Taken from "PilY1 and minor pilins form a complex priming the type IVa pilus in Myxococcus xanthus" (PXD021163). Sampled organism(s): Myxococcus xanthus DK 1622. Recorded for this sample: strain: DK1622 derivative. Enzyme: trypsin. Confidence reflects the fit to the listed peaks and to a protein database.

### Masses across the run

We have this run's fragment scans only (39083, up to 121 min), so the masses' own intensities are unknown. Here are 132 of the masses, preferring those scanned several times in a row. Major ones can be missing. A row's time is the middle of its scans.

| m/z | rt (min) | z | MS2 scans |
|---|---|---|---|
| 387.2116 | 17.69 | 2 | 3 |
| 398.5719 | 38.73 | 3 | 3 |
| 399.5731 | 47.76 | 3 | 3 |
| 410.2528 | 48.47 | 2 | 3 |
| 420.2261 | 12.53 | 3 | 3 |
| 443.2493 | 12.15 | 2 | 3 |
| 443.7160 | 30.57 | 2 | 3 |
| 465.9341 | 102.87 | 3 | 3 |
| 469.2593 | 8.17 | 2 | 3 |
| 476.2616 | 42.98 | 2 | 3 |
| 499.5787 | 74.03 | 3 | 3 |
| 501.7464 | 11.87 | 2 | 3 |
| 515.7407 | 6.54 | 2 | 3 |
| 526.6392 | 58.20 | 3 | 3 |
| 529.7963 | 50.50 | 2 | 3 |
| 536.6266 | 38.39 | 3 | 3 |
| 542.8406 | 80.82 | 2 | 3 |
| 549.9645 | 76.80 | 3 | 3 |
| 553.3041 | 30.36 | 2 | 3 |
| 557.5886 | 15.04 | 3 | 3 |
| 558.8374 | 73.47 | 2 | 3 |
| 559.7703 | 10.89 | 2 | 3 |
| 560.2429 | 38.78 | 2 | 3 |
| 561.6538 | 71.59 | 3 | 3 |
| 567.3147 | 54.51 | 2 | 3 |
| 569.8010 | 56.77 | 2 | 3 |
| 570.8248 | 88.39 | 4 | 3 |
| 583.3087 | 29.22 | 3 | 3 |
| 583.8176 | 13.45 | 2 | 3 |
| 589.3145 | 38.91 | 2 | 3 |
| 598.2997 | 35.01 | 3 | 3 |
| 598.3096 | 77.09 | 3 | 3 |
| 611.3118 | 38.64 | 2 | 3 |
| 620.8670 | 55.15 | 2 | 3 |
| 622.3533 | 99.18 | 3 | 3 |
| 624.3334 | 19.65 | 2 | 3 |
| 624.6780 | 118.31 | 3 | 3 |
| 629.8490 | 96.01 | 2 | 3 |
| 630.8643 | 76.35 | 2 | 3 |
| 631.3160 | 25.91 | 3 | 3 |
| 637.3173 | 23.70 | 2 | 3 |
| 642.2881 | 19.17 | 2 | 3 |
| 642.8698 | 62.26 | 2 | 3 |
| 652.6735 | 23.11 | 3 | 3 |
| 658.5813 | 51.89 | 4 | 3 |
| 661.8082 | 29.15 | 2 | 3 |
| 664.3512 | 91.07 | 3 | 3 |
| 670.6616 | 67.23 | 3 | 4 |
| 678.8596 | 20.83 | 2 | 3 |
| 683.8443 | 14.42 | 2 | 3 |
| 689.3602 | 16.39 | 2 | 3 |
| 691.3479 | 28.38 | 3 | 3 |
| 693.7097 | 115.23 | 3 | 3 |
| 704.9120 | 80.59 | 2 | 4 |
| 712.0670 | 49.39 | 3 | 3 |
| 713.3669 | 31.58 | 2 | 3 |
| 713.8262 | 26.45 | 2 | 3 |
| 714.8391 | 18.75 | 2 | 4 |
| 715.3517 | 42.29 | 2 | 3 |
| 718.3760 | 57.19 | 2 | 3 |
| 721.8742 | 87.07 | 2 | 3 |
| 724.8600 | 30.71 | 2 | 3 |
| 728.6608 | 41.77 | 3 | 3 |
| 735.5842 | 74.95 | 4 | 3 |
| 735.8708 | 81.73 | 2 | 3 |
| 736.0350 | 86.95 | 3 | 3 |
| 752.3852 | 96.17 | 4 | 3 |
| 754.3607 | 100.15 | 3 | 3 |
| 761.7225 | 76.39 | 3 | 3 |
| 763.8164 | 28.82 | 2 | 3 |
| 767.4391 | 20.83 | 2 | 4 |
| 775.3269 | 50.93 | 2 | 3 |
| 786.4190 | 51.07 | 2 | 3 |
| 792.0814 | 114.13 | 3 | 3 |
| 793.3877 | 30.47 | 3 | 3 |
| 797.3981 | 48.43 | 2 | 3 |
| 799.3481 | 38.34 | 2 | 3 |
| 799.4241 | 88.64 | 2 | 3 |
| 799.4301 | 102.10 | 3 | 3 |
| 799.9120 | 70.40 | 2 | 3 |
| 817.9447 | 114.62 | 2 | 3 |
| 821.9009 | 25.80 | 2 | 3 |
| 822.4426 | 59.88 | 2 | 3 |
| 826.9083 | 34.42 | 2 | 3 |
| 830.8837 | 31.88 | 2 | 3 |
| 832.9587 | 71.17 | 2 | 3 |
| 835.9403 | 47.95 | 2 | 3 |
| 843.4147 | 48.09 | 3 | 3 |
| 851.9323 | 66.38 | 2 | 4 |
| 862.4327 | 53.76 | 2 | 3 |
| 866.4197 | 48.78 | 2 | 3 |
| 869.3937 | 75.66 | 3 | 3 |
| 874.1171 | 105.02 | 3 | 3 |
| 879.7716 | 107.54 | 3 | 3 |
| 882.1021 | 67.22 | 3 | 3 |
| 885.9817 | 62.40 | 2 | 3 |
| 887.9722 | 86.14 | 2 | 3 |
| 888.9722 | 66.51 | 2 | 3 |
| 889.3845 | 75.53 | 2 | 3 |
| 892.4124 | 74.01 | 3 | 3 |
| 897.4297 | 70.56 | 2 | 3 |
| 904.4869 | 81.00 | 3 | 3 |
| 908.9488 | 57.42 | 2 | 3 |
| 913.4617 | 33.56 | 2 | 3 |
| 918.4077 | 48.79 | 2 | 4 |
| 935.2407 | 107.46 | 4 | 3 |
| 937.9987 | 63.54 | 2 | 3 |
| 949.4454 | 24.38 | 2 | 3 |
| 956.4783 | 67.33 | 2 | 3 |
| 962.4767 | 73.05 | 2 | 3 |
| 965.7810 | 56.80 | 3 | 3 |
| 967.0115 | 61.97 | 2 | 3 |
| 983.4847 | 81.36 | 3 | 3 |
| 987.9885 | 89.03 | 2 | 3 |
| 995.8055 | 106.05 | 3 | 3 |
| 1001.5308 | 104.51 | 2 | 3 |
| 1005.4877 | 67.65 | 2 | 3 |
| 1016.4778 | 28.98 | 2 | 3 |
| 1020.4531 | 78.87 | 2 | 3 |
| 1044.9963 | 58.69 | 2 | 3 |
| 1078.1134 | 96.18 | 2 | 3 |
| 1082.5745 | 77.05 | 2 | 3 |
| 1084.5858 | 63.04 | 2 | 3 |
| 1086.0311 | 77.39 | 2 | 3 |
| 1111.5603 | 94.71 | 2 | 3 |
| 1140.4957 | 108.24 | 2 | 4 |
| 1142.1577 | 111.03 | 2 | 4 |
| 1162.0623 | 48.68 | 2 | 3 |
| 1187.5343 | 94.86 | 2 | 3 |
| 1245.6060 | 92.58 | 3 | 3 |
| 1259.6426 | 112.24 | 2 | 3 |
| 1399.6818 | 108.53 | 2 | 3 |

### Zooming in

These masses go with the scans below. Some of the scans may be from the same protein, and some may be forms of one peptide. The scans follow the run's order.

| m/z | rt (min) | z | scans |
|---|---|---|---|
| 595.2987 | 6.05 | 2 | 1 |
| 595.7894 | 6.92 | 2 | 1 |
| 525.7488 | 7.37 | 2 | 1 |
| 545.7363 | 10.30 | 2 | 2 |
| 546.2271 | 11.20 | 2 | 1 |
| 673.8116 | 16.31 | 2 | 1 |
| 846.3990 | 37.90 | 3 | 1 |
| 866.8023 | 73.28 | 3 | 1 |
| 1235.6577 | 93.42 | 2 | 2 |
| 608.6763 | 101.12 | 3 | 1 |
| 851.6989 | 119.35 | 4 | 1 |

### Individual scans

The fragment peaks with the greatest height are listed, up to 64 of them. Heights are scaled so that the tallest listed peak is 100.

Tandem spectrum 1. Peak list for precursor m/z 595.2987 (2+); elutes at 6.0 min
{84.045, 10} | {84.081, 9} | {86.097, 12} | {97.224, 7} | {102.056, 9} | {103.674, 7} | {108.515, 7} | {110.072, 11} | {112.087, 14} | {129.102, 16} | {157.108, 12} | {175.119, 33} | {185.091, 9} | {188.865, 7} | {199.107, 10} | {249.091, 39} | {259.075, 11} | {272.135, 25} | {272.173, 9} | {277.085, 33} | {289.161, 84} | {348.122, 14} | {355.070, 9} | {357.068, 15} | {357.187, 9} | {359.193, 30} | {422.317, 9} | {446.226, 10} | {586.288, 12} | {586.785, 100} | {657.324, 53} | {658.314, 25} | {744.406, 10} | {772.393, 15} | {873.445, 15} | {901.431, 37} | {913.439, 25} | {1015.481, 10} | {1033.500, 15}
Interpreted peaks: 175.119 y1 +R, 289.161 y2 +N, 1033.500 y9, 357.187 b3 +RAE, 772.393 b7, 901.431 b8 +E, 1015.481 b9 +N, 157.108 y1-H2O, 272.135 y2-NH3, 873.445 a8, 586.288 prec-H2O^2, 586.785 prec-NH3^2, 84.045 imm E-H2O, 86.097 imm L/I, 102.056 imm E, 112.087 imm R-NH3
Sequence: RAEQSSLENR
Estimated probability: 0.99
Another precursor seems to contribute: M(ox)EAGQPNSPDK, 2+, precursor 595.26. Ions: 277.085 b2, 348.122 b3, 359.193 y3, 446.226 y4, 913.439 y9

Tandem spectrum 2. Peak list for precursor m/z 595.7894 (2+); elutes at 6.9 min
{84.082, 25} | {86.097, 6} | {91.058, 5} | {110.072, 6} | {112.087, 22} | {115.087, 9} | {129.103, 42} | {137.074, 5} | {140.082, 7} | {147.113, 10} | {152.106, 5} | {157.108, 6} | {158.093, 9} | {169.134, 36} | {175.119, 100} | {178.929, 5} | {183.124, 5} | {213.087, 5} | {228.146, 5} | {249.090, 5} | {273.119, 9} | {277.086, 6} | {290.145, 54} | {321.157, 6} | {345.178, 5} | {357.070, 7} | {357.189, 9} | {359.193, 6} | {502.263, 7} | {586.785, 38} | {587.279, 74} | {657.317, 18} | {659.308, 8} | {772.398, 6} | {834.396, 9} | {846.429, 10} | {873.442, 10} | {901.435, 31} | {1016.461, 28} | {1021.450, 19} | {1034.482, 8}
Against scan 1, the neutral mass is about 0.98 Da heavier. Recurring here: that scan's b3, b7, b8 and y1. Moved by the same mass: that scan's b9 to 1016.461, y2 to 290.145, y9 to 1034.482.
Interpreted peaks: 175.119 y1 +R, 290.145 y2 +N(deam), 834.396 y7, 1034.482 y9 +AE, 228.146 b2 +RA, 357.189 b3 +E, 659.308 b6 +QSS, 772.398 b7 +L, 901.435 b8 +E, 1016.461 b9 +N(deam), 157.108 y1-H2O, 158.093 y1-NH3, 273.119 y2-NH3, 321.157 b6-H2O^2, 873.442 a8, 586.785 prec-H2O^2, 587.279 prec-NH3^2, 86.097 imm L/I, 112.087 imm R-NH3
Sequence: RAEQSSLEN(deam)R
Estimated probability: 0.99

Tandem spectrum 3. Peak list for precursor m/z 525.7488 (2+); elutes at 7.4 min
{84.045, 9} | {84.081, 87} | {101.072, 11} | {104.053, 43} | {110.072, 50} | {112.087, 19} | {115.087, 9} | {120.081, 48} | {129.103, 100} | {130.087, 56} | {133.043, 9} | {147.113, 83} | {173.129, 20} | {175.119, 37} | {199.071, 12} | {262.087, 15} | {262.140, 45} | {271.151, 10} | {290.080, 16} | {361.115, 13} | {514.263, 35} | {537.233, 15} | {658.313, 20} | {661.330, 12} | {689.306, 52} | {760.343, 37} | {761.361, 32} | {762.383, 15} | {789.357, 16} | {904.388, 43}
Interpreted peaks: 147.113 y1 +K, 262.140 y2 +D, 537.233 y5 +SGM, 514.263 b4, 658.313 b6 +SG, 789.357 b7 +M, 904.388 b8 +D, 129.103 y1-H2O, 130.087 y1-NH3, 761.361 a7, 84.045 imm E-H2O, 84.081 imm K-NH3, 104.053 imm M, 112.087 imm R-NH3
Sequence: RIEN(deam)SGMDK
Estimated probability: 0.99

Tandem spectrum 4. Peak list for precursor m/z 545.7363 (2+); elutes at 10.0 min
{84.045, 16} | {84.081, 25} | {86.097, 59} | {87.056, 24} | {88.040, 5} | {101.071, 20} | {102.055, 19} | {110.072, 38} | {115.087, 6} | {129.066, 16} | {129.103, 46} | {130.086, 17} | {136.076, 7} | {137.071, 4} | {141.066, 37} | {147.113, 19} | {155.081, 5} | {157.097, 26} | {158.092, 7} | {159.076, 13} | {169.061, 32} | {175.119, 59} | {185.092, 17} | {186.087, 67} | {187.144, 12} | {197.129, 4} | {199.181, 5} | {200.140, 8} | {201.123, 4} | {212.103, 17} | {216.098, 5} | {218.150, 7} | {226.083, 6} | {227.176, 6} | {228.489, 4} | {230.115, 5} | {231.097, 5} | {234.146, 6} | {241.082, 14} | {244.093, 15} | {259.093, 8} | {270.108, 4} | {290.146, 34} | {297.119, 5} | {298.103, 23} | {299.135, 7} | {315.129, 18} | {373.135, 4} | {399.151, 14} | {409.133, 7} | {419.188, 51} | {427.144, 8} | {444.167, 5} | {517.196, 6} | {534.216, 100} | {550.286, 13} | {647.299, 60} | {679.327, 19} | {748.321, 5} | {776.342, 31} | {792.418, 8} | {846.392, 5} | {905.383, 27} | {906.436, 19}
Interpreted peaks: 175.119 y1 +R, 290.146 y2 +D, 419.188 y3 +E, 534.216 y4 +D, 647.299 y5 +I, 776.342 y6 +E, 905.383 y7 +E, 186.087 b2 +AN, 315.129 b3 +E, 169.061 b2-NH3, 297.119 b3-H2O, 298.103 b3-NH3, 427.144 b4-NH3, 158.092 a2, 216.098 internal NE-CO, 226.083 internal NE-H2O, 231.097 internal EE-CO, 241.082 internal EE-H2O, 244.093 internal NE, 259.093 internal EE, 373.135 internal NEE, 84.045 imm E-H2O, 86.097 imm L/I, 87.056 imm N, 88.040 imm D, 102.055 imm E
Sequence: ANEEIDEDR
Estimated probability: 0.99

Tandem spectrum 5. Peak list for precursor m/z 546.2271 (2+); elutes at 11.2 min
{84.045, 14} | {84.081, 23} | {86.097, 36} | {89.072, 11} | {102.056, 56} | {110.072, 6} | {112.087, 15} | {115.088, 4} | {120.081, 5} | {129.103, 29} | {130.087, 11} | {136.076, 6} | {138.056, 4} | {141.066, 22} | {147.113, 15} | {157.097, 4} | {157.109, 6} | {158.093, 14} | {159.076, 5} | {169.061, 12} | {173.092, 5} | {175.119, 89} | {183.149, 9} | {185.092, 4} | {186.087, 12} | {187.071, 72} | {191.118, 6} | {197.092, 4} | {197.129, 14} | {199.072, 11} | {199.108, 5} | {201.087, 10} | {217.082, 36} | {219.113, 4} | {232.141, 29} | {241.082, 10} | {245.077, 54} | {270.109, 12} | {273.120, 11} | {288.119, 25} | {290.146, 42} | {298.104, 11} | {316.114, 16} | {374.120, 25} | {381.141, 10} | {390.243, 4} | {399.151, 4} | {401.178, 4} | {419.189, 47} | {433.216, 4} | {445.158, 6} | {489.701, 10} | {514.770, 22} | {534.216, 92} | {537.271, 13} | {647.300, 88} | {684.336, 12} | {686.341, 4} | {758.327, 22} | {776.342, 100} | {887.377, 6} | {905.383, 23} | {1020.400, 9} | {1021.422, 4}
Against scan 4, this peptide measures about 0.98 Da heavier. Recurring here: that scan's y1, y2, y3, y4, y5, y6 and y7. Shifted by that mass: that scan's b2 to 187.071, b3 to 316.114.
Interpreted peaks: 175.119 y1 +R, 290.146 y2 +D, 419.189 y3 +E, 534.216 y4 +D, 647.300 y5 +I, 776.342 y6 +E, 905.383 y7 +E, 187.071 b2 +AN(deam), 316.114 b3 +E, 445.158 b4 +E, 157.109 y1-H2O, 158.093 y1-NH3, 273.120 y2-NH3, 401.178 y3-H2O, 758.327 y6-H2O, 887.377 y7-H2O, 169.061 b2-H2O, 298.104 b3-H2O, 159.076 a2, 288.119 a3, 217.082 internal N(deam)E-CO, 245.077 internal N(deam)E, 374.120 internal N(deam)EE, 84.045 imm E-H2O, 86.097 imm L/I, 102.056 imm E, 112.087 imm R-NH3
Sequence: AN(deam)EEIDEDR
Estimated probability: 0.99

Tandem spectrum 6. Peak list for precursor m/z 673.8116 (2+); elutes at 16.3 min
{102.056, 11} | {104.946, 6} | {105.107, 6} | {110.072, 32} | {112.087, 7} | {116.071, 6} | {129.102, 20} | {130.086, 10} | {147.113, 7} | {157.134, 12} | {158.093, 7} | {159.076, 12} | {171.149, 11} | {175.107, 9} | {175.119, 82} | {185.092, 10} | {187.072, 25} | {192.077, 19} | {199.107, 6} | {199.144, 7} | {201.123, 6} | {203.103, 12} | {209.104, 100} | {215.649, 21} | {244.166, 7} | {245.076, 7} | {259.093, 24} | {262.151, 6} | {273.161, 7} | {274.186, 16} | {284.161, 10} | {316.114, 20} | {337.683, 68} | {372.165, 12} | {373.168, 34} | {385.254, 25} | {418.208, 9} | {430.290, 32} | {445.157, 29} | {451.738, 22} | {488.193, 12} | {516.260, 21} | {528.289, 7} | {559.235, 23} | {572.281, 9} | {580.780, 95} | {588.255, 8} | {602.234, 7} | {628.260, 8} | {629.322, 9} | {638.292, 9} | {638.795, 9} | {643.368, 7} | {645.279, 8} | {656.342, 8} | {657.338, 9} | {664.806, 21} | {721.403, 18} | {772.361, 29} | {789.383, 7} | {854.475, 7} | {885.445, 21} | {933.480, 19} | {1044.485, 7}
Compared with scan 5, this peptide measures about 255.17 Da heavier. The peaks in common include scan 5's b2, b3, b4 and y1. Shifted by that mass: scan 5's y4 to 789.383 (y6 here).
Interpreted peaks: 175.119 y1 +R, 274.186 y2 +V, 430.290 y3 +R, 337.683 y5^2 +ED, 789.383 y6 +D, 451.738 y7^2 +I, 516.260 y8^2 +E, 580.780 y9^2 +E, 638.292 y10^2 +N(deam), 187.072 b2 +AN(deam), 316.114 b3 +E, 445.157 b4 +E, 158.093 y1-NH3, 528.289 y4-NH3, 656.342 y5-H2O, 657.338 y5-NH3, 772.361 y6-NH3, 885.445 y7-NH3, 159.076 a2, 664.806 prec-H2O^2, 245.076 internal N(deam)E, 259.093 internal EE, 102.056 imm E, 112.087 imm R-NH3, 638.795 y10^2 13C
Sequence: AN(deam)EEIDEDRVR
Estimated probability: 0.99

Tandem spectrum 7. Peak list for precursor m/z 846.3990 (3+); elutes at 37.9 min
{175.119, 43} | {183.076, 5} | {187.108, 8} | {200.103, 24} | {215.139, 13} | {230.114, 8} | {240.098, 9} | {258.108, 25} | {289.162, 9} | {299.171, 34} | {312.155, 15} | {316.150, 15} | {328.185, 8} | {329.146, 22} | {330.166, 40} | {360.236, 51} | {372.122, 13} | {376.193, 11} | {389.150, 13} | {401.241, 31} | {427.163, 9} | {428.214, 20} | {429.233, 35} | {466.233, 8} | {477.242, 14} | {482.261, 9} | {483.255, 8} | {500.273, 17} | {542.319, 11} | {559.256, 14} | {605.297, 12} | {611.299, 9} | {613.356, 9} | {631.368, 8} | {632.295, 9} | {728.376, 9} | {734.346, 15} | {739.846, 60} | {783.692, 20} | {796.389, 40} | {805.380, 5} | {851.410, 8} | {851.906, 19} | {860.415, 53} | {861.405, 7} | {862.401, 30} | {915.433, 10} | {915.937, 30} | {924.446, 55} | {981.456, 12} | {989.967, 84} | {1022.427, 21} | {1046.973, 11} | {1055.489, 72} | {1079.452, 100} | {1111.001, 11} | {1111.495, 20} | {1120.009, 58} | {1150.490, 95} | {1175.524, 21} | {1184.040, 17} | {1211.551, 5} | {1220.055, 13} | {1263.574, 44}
Interpreted peaks: 175.119 y1 +R, 360.236 y3 +GK, 631.368 y5 +RD, 632.295 y11^2, 739.846 y13^2 +SQ, 796.389 y14^2 +I, 860.415 y15^2 +Q, 924.446 y16^2 +Q, 989.967 y17^2 +M, 1055.489 y18^2 +M, 1120.009 y19^2 +E, 1184.040 y20^2 +Q, 299.171 b3 +VAQ, 428.214 b4 +E, 559.256 b5 +M, 613.356 y5-H2O, 728.376 y6-H2O, 851.410 y15-H2O^2, 851.906 y15-NH3^2, 915.433 y16-H2O^2, 915.937 y16-NH3^2, 981.456 y17-NH3^2, 1046.973 y18-NH3^2, 1111.001 y19-H2O^2, 1111.495 y19-NH3^2, 1175.524 y20-NH3^2, 200.103 internal AQ, 230.114 internal QE-CO, 240.098 internal QE-H2O, 258.108 internal QE, 329.146 internal AQE, 389.150 internal QEM
Sequence: VAQEMMQQISQEETTGDRDGKR
Estimated probability: 0.99
Another precursor seems to contribute: LTDVLAGC(cam)GAEQTSGGR, 2+, precursor 846.41. Ions: 215.139 b2, 289.162 y3, 330.166 b3, 376.193 y4, 429.233 b4, 477.242 y5, 542.319 b5, 605.297 y6, 734.346 y7, 805.380 y8, 862.401 y9, 1022.427 y10, 1079.452 y11, 1150.490 y12, 1263.574 y13

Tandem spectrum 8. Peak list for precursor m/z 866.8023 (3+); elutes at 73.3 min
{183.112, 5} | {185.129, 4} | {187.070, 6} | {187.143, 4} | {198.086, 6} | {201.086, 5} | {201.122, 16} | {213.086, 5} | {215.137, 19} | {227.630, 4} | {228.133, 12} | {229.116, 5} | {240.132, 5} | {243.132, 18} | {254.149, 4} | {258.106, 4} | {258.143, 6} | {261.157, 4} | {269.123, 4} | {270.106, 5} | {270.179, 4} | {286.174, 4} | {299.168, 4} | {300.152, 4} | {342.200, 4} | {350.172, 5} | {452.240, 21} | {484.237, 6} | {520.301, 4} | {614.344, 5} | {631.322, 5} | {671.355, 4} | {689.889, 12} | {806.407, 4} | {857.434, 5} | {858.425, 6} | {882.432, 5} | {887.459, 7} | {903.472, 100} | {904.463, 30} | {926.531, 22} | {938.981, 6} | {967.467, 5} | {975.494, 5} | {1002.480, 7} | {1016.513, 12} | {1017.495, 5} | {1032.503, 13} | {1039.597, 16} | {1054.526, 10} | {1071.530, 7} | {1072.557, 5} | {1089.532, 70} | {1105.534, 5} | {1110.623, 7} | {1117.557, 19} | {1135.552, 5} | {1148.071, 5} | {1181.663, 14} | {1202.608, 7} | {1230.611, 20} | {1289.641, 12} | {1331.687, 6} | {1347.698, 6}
Interpreted peaks: 520.301 y4, 806.407 y7 +GTQ, 903.472 y8 +P, 452.240 y8^2, 1032.503 y9 +E, 1089.532 y10 +G, 1202.608 y11 +I, 1289.641 y12 +S, 671.355 b7, 926.531 b10 +VGV, 1039.597 b11 +I, 1110.623 b12 +A, 1181.663 b13 +A, 631.322 y5-NH3, 1071.530 y10-H2O, 689.889 b15-H2O^2, 183.112 internal SI-H2O, 185.129 internal IA, 187.070 internal GE, 187.143 internal LT-CO, 201.086 internal EA, 201.122 internal SI, 215.137 internal LT, 228.133 internal AVG, 240.132 internal SIG-H2O, 258.106 internal GEA, 258.143 internal SIG, 270.179 internal GVI, 286.174 internal VSV, 300.152 internal EAV
Sequence: KVSVGEAVGVIAAQSIGEPGTQLTMR
Estimated probability: 0.90

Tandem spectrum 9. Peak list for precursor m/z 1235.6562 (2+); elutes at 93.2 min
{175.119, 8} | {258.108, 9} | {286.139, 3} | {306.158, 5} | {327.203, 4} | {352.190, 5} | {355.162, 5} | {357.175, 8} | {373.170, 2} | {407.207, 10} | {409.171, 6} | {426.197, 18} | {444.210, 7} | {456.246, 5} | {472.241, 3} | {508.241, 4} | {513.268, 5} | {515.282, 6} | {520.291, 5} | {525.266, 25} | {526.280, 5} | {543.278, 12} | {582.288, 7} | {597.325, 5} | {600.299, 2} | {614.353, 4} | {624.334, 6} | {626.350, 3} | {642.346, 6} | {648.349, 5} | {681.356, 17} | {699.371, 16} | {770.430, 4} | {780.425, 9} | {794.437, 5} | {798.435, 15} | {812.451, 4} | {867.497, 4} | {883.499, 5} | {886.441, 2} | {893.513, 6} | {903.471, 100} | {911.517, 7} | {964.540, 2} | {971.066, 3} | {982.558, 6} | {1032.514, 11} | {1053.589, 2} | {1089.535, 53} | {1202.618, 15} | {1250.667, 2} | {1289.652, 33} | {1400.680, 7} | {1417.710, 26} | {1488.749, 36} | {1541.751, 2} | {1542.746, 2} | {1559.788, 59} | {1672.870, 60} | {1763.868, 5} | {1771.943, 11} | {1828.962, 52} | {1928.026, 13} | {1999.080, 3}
Relative to scan 8, the neutral mass is about 128.09 Da lighter. Recurring here: scan 8's y4, y8, y9, y10, y11 and y12. Moved by the same mass: scan 8's b7 to 543.278 (b6 here), b10 to 798.435 (b9 here), b11 to 911.517 (b10 here), b12 to 982.558 (b11 here), b13 to 1053.589 (b12 here).
Interpreted peaks: 175.119 y1 +R, 306.158 y2 +M, 407.207 y3 +T, 520.291 y4 +L, 648.349 y5 +Q, 903.471 y8 +PGT, 1032.514 y9 +E, 1089.535 y10 +G, 1202.618 y11 +I, 1289.652 y12 +S, 1417.710 y13 +Q, 1488.749 y14 +A, 1559.788 y15 +A, 1672.870 y16 +I, 1771.943 y17 +V, 1828.962 y18 +G, 1928.026 y19 +V, 1999.080 y20 +A, 472.241 b5, 543.278 b6 +A, 642.346 b7 +V, 699.371 b8 +G, 798.435 b9 +V, 911.517 b10 +I, 982.558 b11 +A, 1053.589 b12 +A, 886.441 y8-NH3, 1400.680 y13-NH3, 1542.746 y15-NH3, 525.266 b6-H2O, 624.334 b7-H2O, 681.356 b8-H2O, 780.425 b9-H2O, 893.513 b10-H2O, 964.540 b11-H2O, 1250.667 b14-H2O, 515.282 a6, 614.353 a7, 258.108 internal GEA, 286.139 internal VGE, 327.203 internal AVGV, 357.175 internal VGEA, 373.170 internal SVGE
Sequence: VSVGEAVGVIAAQSIGEPGTQLTMR
Estimated probability: 0.99

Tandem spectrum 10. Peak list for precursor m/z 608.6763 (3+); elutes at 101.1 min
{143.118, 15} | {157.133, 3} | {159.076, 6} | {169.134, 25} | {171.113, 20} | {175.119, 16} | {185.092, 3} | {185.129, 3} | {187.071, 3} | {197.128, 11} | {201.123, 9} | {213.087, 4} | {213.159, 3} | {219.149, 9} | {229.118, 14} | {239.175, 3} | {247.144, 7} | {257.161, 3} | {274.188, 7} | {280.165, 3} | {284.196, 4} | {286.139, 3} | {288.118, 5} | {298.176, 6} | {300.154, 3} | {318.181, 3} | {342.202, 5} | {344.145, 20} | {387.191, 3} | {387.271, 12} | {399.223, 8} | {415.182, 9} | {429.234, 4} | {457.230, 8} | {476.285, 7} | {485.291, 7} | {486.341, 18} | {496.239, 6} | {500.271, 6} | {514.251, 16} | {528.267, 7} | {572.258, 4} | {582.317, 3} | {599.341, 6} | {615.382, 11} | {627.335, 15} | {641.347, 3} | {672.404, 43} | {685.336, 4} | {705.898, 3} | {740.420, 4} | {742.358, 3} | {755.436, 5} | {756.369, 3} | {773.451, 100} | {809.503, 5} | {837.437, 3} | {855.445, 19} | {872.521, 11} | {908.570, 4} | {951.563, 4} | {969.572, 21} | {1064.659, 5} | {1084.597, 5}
Interpreted peaks: 175.119 y1 +R, 274.188 y2 +V, 387.271 y3 +L, 486.341 y4 +V, 615.382 y5 +E, 672.404 y6 +G, 773.451 y7 +T, 872.521 y8 +V, 969.572 y9 +P, 485.291 y9^2, 1084.597 y10 +D, 599.341 y11^2 +L, 171.113 b2 +VA, 284.196 b3 +L, 399.223 b4 +D, 514.251 b5 +D, 627.335 b6 +I, 740.420 b7 +L, 855.445 b8 +D, 257.161 y2-NH3, 755.436 y7-H2O, 951.563 y9-H2O, 476.285 y9-H2O^2, 496.239 b5-H2O, 837.437 b8-H2O, 143.118 a2, 157.133 internal AL-CO, 159.076 internal TG, 169.134 internal PV-CO, 185.092 internal DP-CO, 185.129 internal AL, 187.071 internal GE, 197.128 internal PV, 201.123 internal VT, 213.087 internal DP, 213.159 internal VL, 229.118 internal LD, 280.165 internal PVT-H2O, 286.139 internal GEV, 288.118 internal TGE, 298.176 internal PVT, 300.154 internal ALD, 342.202 internal DIL, 344.145 internal LDD, 387.191 internal VTGE, 415.182 internal ALDD, 457.230 internal LDDI
Sequence: VALDDILDPVTGEVLVR
Estimated probability: 0.99

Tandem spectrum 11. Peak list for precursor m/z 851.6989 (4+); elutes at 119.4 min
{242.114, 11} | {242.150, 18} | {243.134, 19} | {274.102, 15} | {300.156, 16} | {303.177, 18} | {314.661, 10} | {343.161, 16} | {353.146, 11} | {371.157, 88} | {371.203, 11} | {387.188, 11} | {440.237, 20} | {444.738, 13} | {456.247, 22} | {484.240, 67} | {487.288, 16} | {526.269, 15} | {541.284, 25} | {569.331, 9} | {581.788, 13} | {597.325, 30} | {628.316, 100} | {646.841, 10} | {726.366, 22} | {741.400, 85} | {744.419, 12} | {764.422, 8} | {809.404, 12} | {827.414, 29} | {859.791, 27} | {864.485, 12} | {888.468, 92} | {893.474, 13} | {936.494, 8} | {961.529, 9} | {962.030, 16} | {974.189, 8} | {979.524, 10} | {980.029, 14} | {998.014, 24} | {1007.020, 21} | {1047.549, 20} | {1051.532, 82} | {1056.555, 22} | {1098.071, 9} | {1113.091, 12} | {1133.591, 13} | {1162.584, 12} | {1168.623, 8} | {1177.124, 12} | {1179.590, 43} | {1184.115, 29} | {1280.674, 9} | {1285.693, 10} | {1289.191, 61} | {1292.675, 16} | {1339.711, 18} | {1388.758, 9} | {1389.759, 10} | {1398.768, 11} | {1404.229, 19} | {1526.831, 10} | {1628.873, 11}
Interpreted peaks: 303.177 y3 +GAR, 440.237 y4 +H, 541.284 y5 +T, 628.316 y6 +S, 314.661 y6^2, 741.400 y7 +I, 371.203 y7^2, 888.468 y8 +F, 444.738 y8^2, 1051.532 y9 +Y, 526.269 y9^2, 1179.590 y10 +Q, 1292.675 y11 +L, 646.841 y11^2, 1098.071 y19^2, 1133.591 y20^2 +A, 1184.115 y21^2 +T, 1289.191 y23^2 +PI, 859.791 y23^3, 1339.711 y24^2 +T, 893.474 y24^3, 1404.229 y25^2 +E, 936.494 y25^3, 974.189 y26^3 +I, 242.114 b3 +PSG, 371.157 b4 +E, 484.240 b5 +I, 597.325 b6 +I, 726.366 b7 +E, 827.414 b8 +T, 1007.020 b19^2, 1056.555 b20^2 +V, 1113.091 b21^2 +L, 1177.124 b22^2 +Q, 581.788 y10-NH3^2, 1280.674 y23-NH3^2, 353.146 b4-H2O, 809.404 b8-H2O, 998.014 b19-H2O^2, 1047.549 b20-H2O^2, 343.161 a4, 456.247 a5, 569.331 a6, 242.150 internal LQ, 243.134 internal EI, 274.102 internal SGE, 300.156 internal GEI, 387.188 internal SGEI
Sequence: PSGEIIETPITANFREGLSVLQYFISTHGAR
Estimated probability: 0.99

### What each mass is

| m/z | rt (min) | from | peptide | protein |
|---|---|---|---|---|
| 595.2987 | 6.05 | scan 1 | RAEQSSLENR | rpoC |
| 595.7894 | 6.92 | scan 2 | RAEQSSLEN(deam)R | rpoC |
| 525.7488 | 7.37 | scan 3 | RIEN(deam)SGMDK | rpoC |
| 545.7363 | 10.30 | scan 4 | ANEEIDEDR | rpoC |
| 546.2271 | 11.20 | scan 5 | AN(deam)EEIDEDR | rpoC |
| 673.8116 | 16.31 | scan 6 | AN(deam)EEIDEDRVR | rpoC |
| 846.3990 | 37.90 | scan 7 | VAQEMMQQISQEETTGDRDGKR | rpoC |
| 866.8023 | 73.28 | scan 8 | KVSVGEAVGVIAAQSIGEPGTQLTMR | rpoC |
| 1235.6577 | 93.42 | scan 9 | VSVGEAVGVIAAQSIGEPGTQLTMR | rpoC |
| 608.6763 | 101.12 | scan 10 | VALDDILDPVTGEVLVR | rpoC |
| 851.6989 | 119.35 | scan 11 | PSGEIIETPITANFREGLSVLQYFISTHGAR | rpoC |

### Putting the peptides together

- Scans 1, 2, 3, 4, 5, 6, 7, 8, 9, 10 and 11: 9 peptides of DNA-directed RNA polymerase subunit beta' (rpoC, Q1D7U2). These scans cover residues 681-702, 741-771, 834-870, 899-924 and 935-944 of its 1403 residues.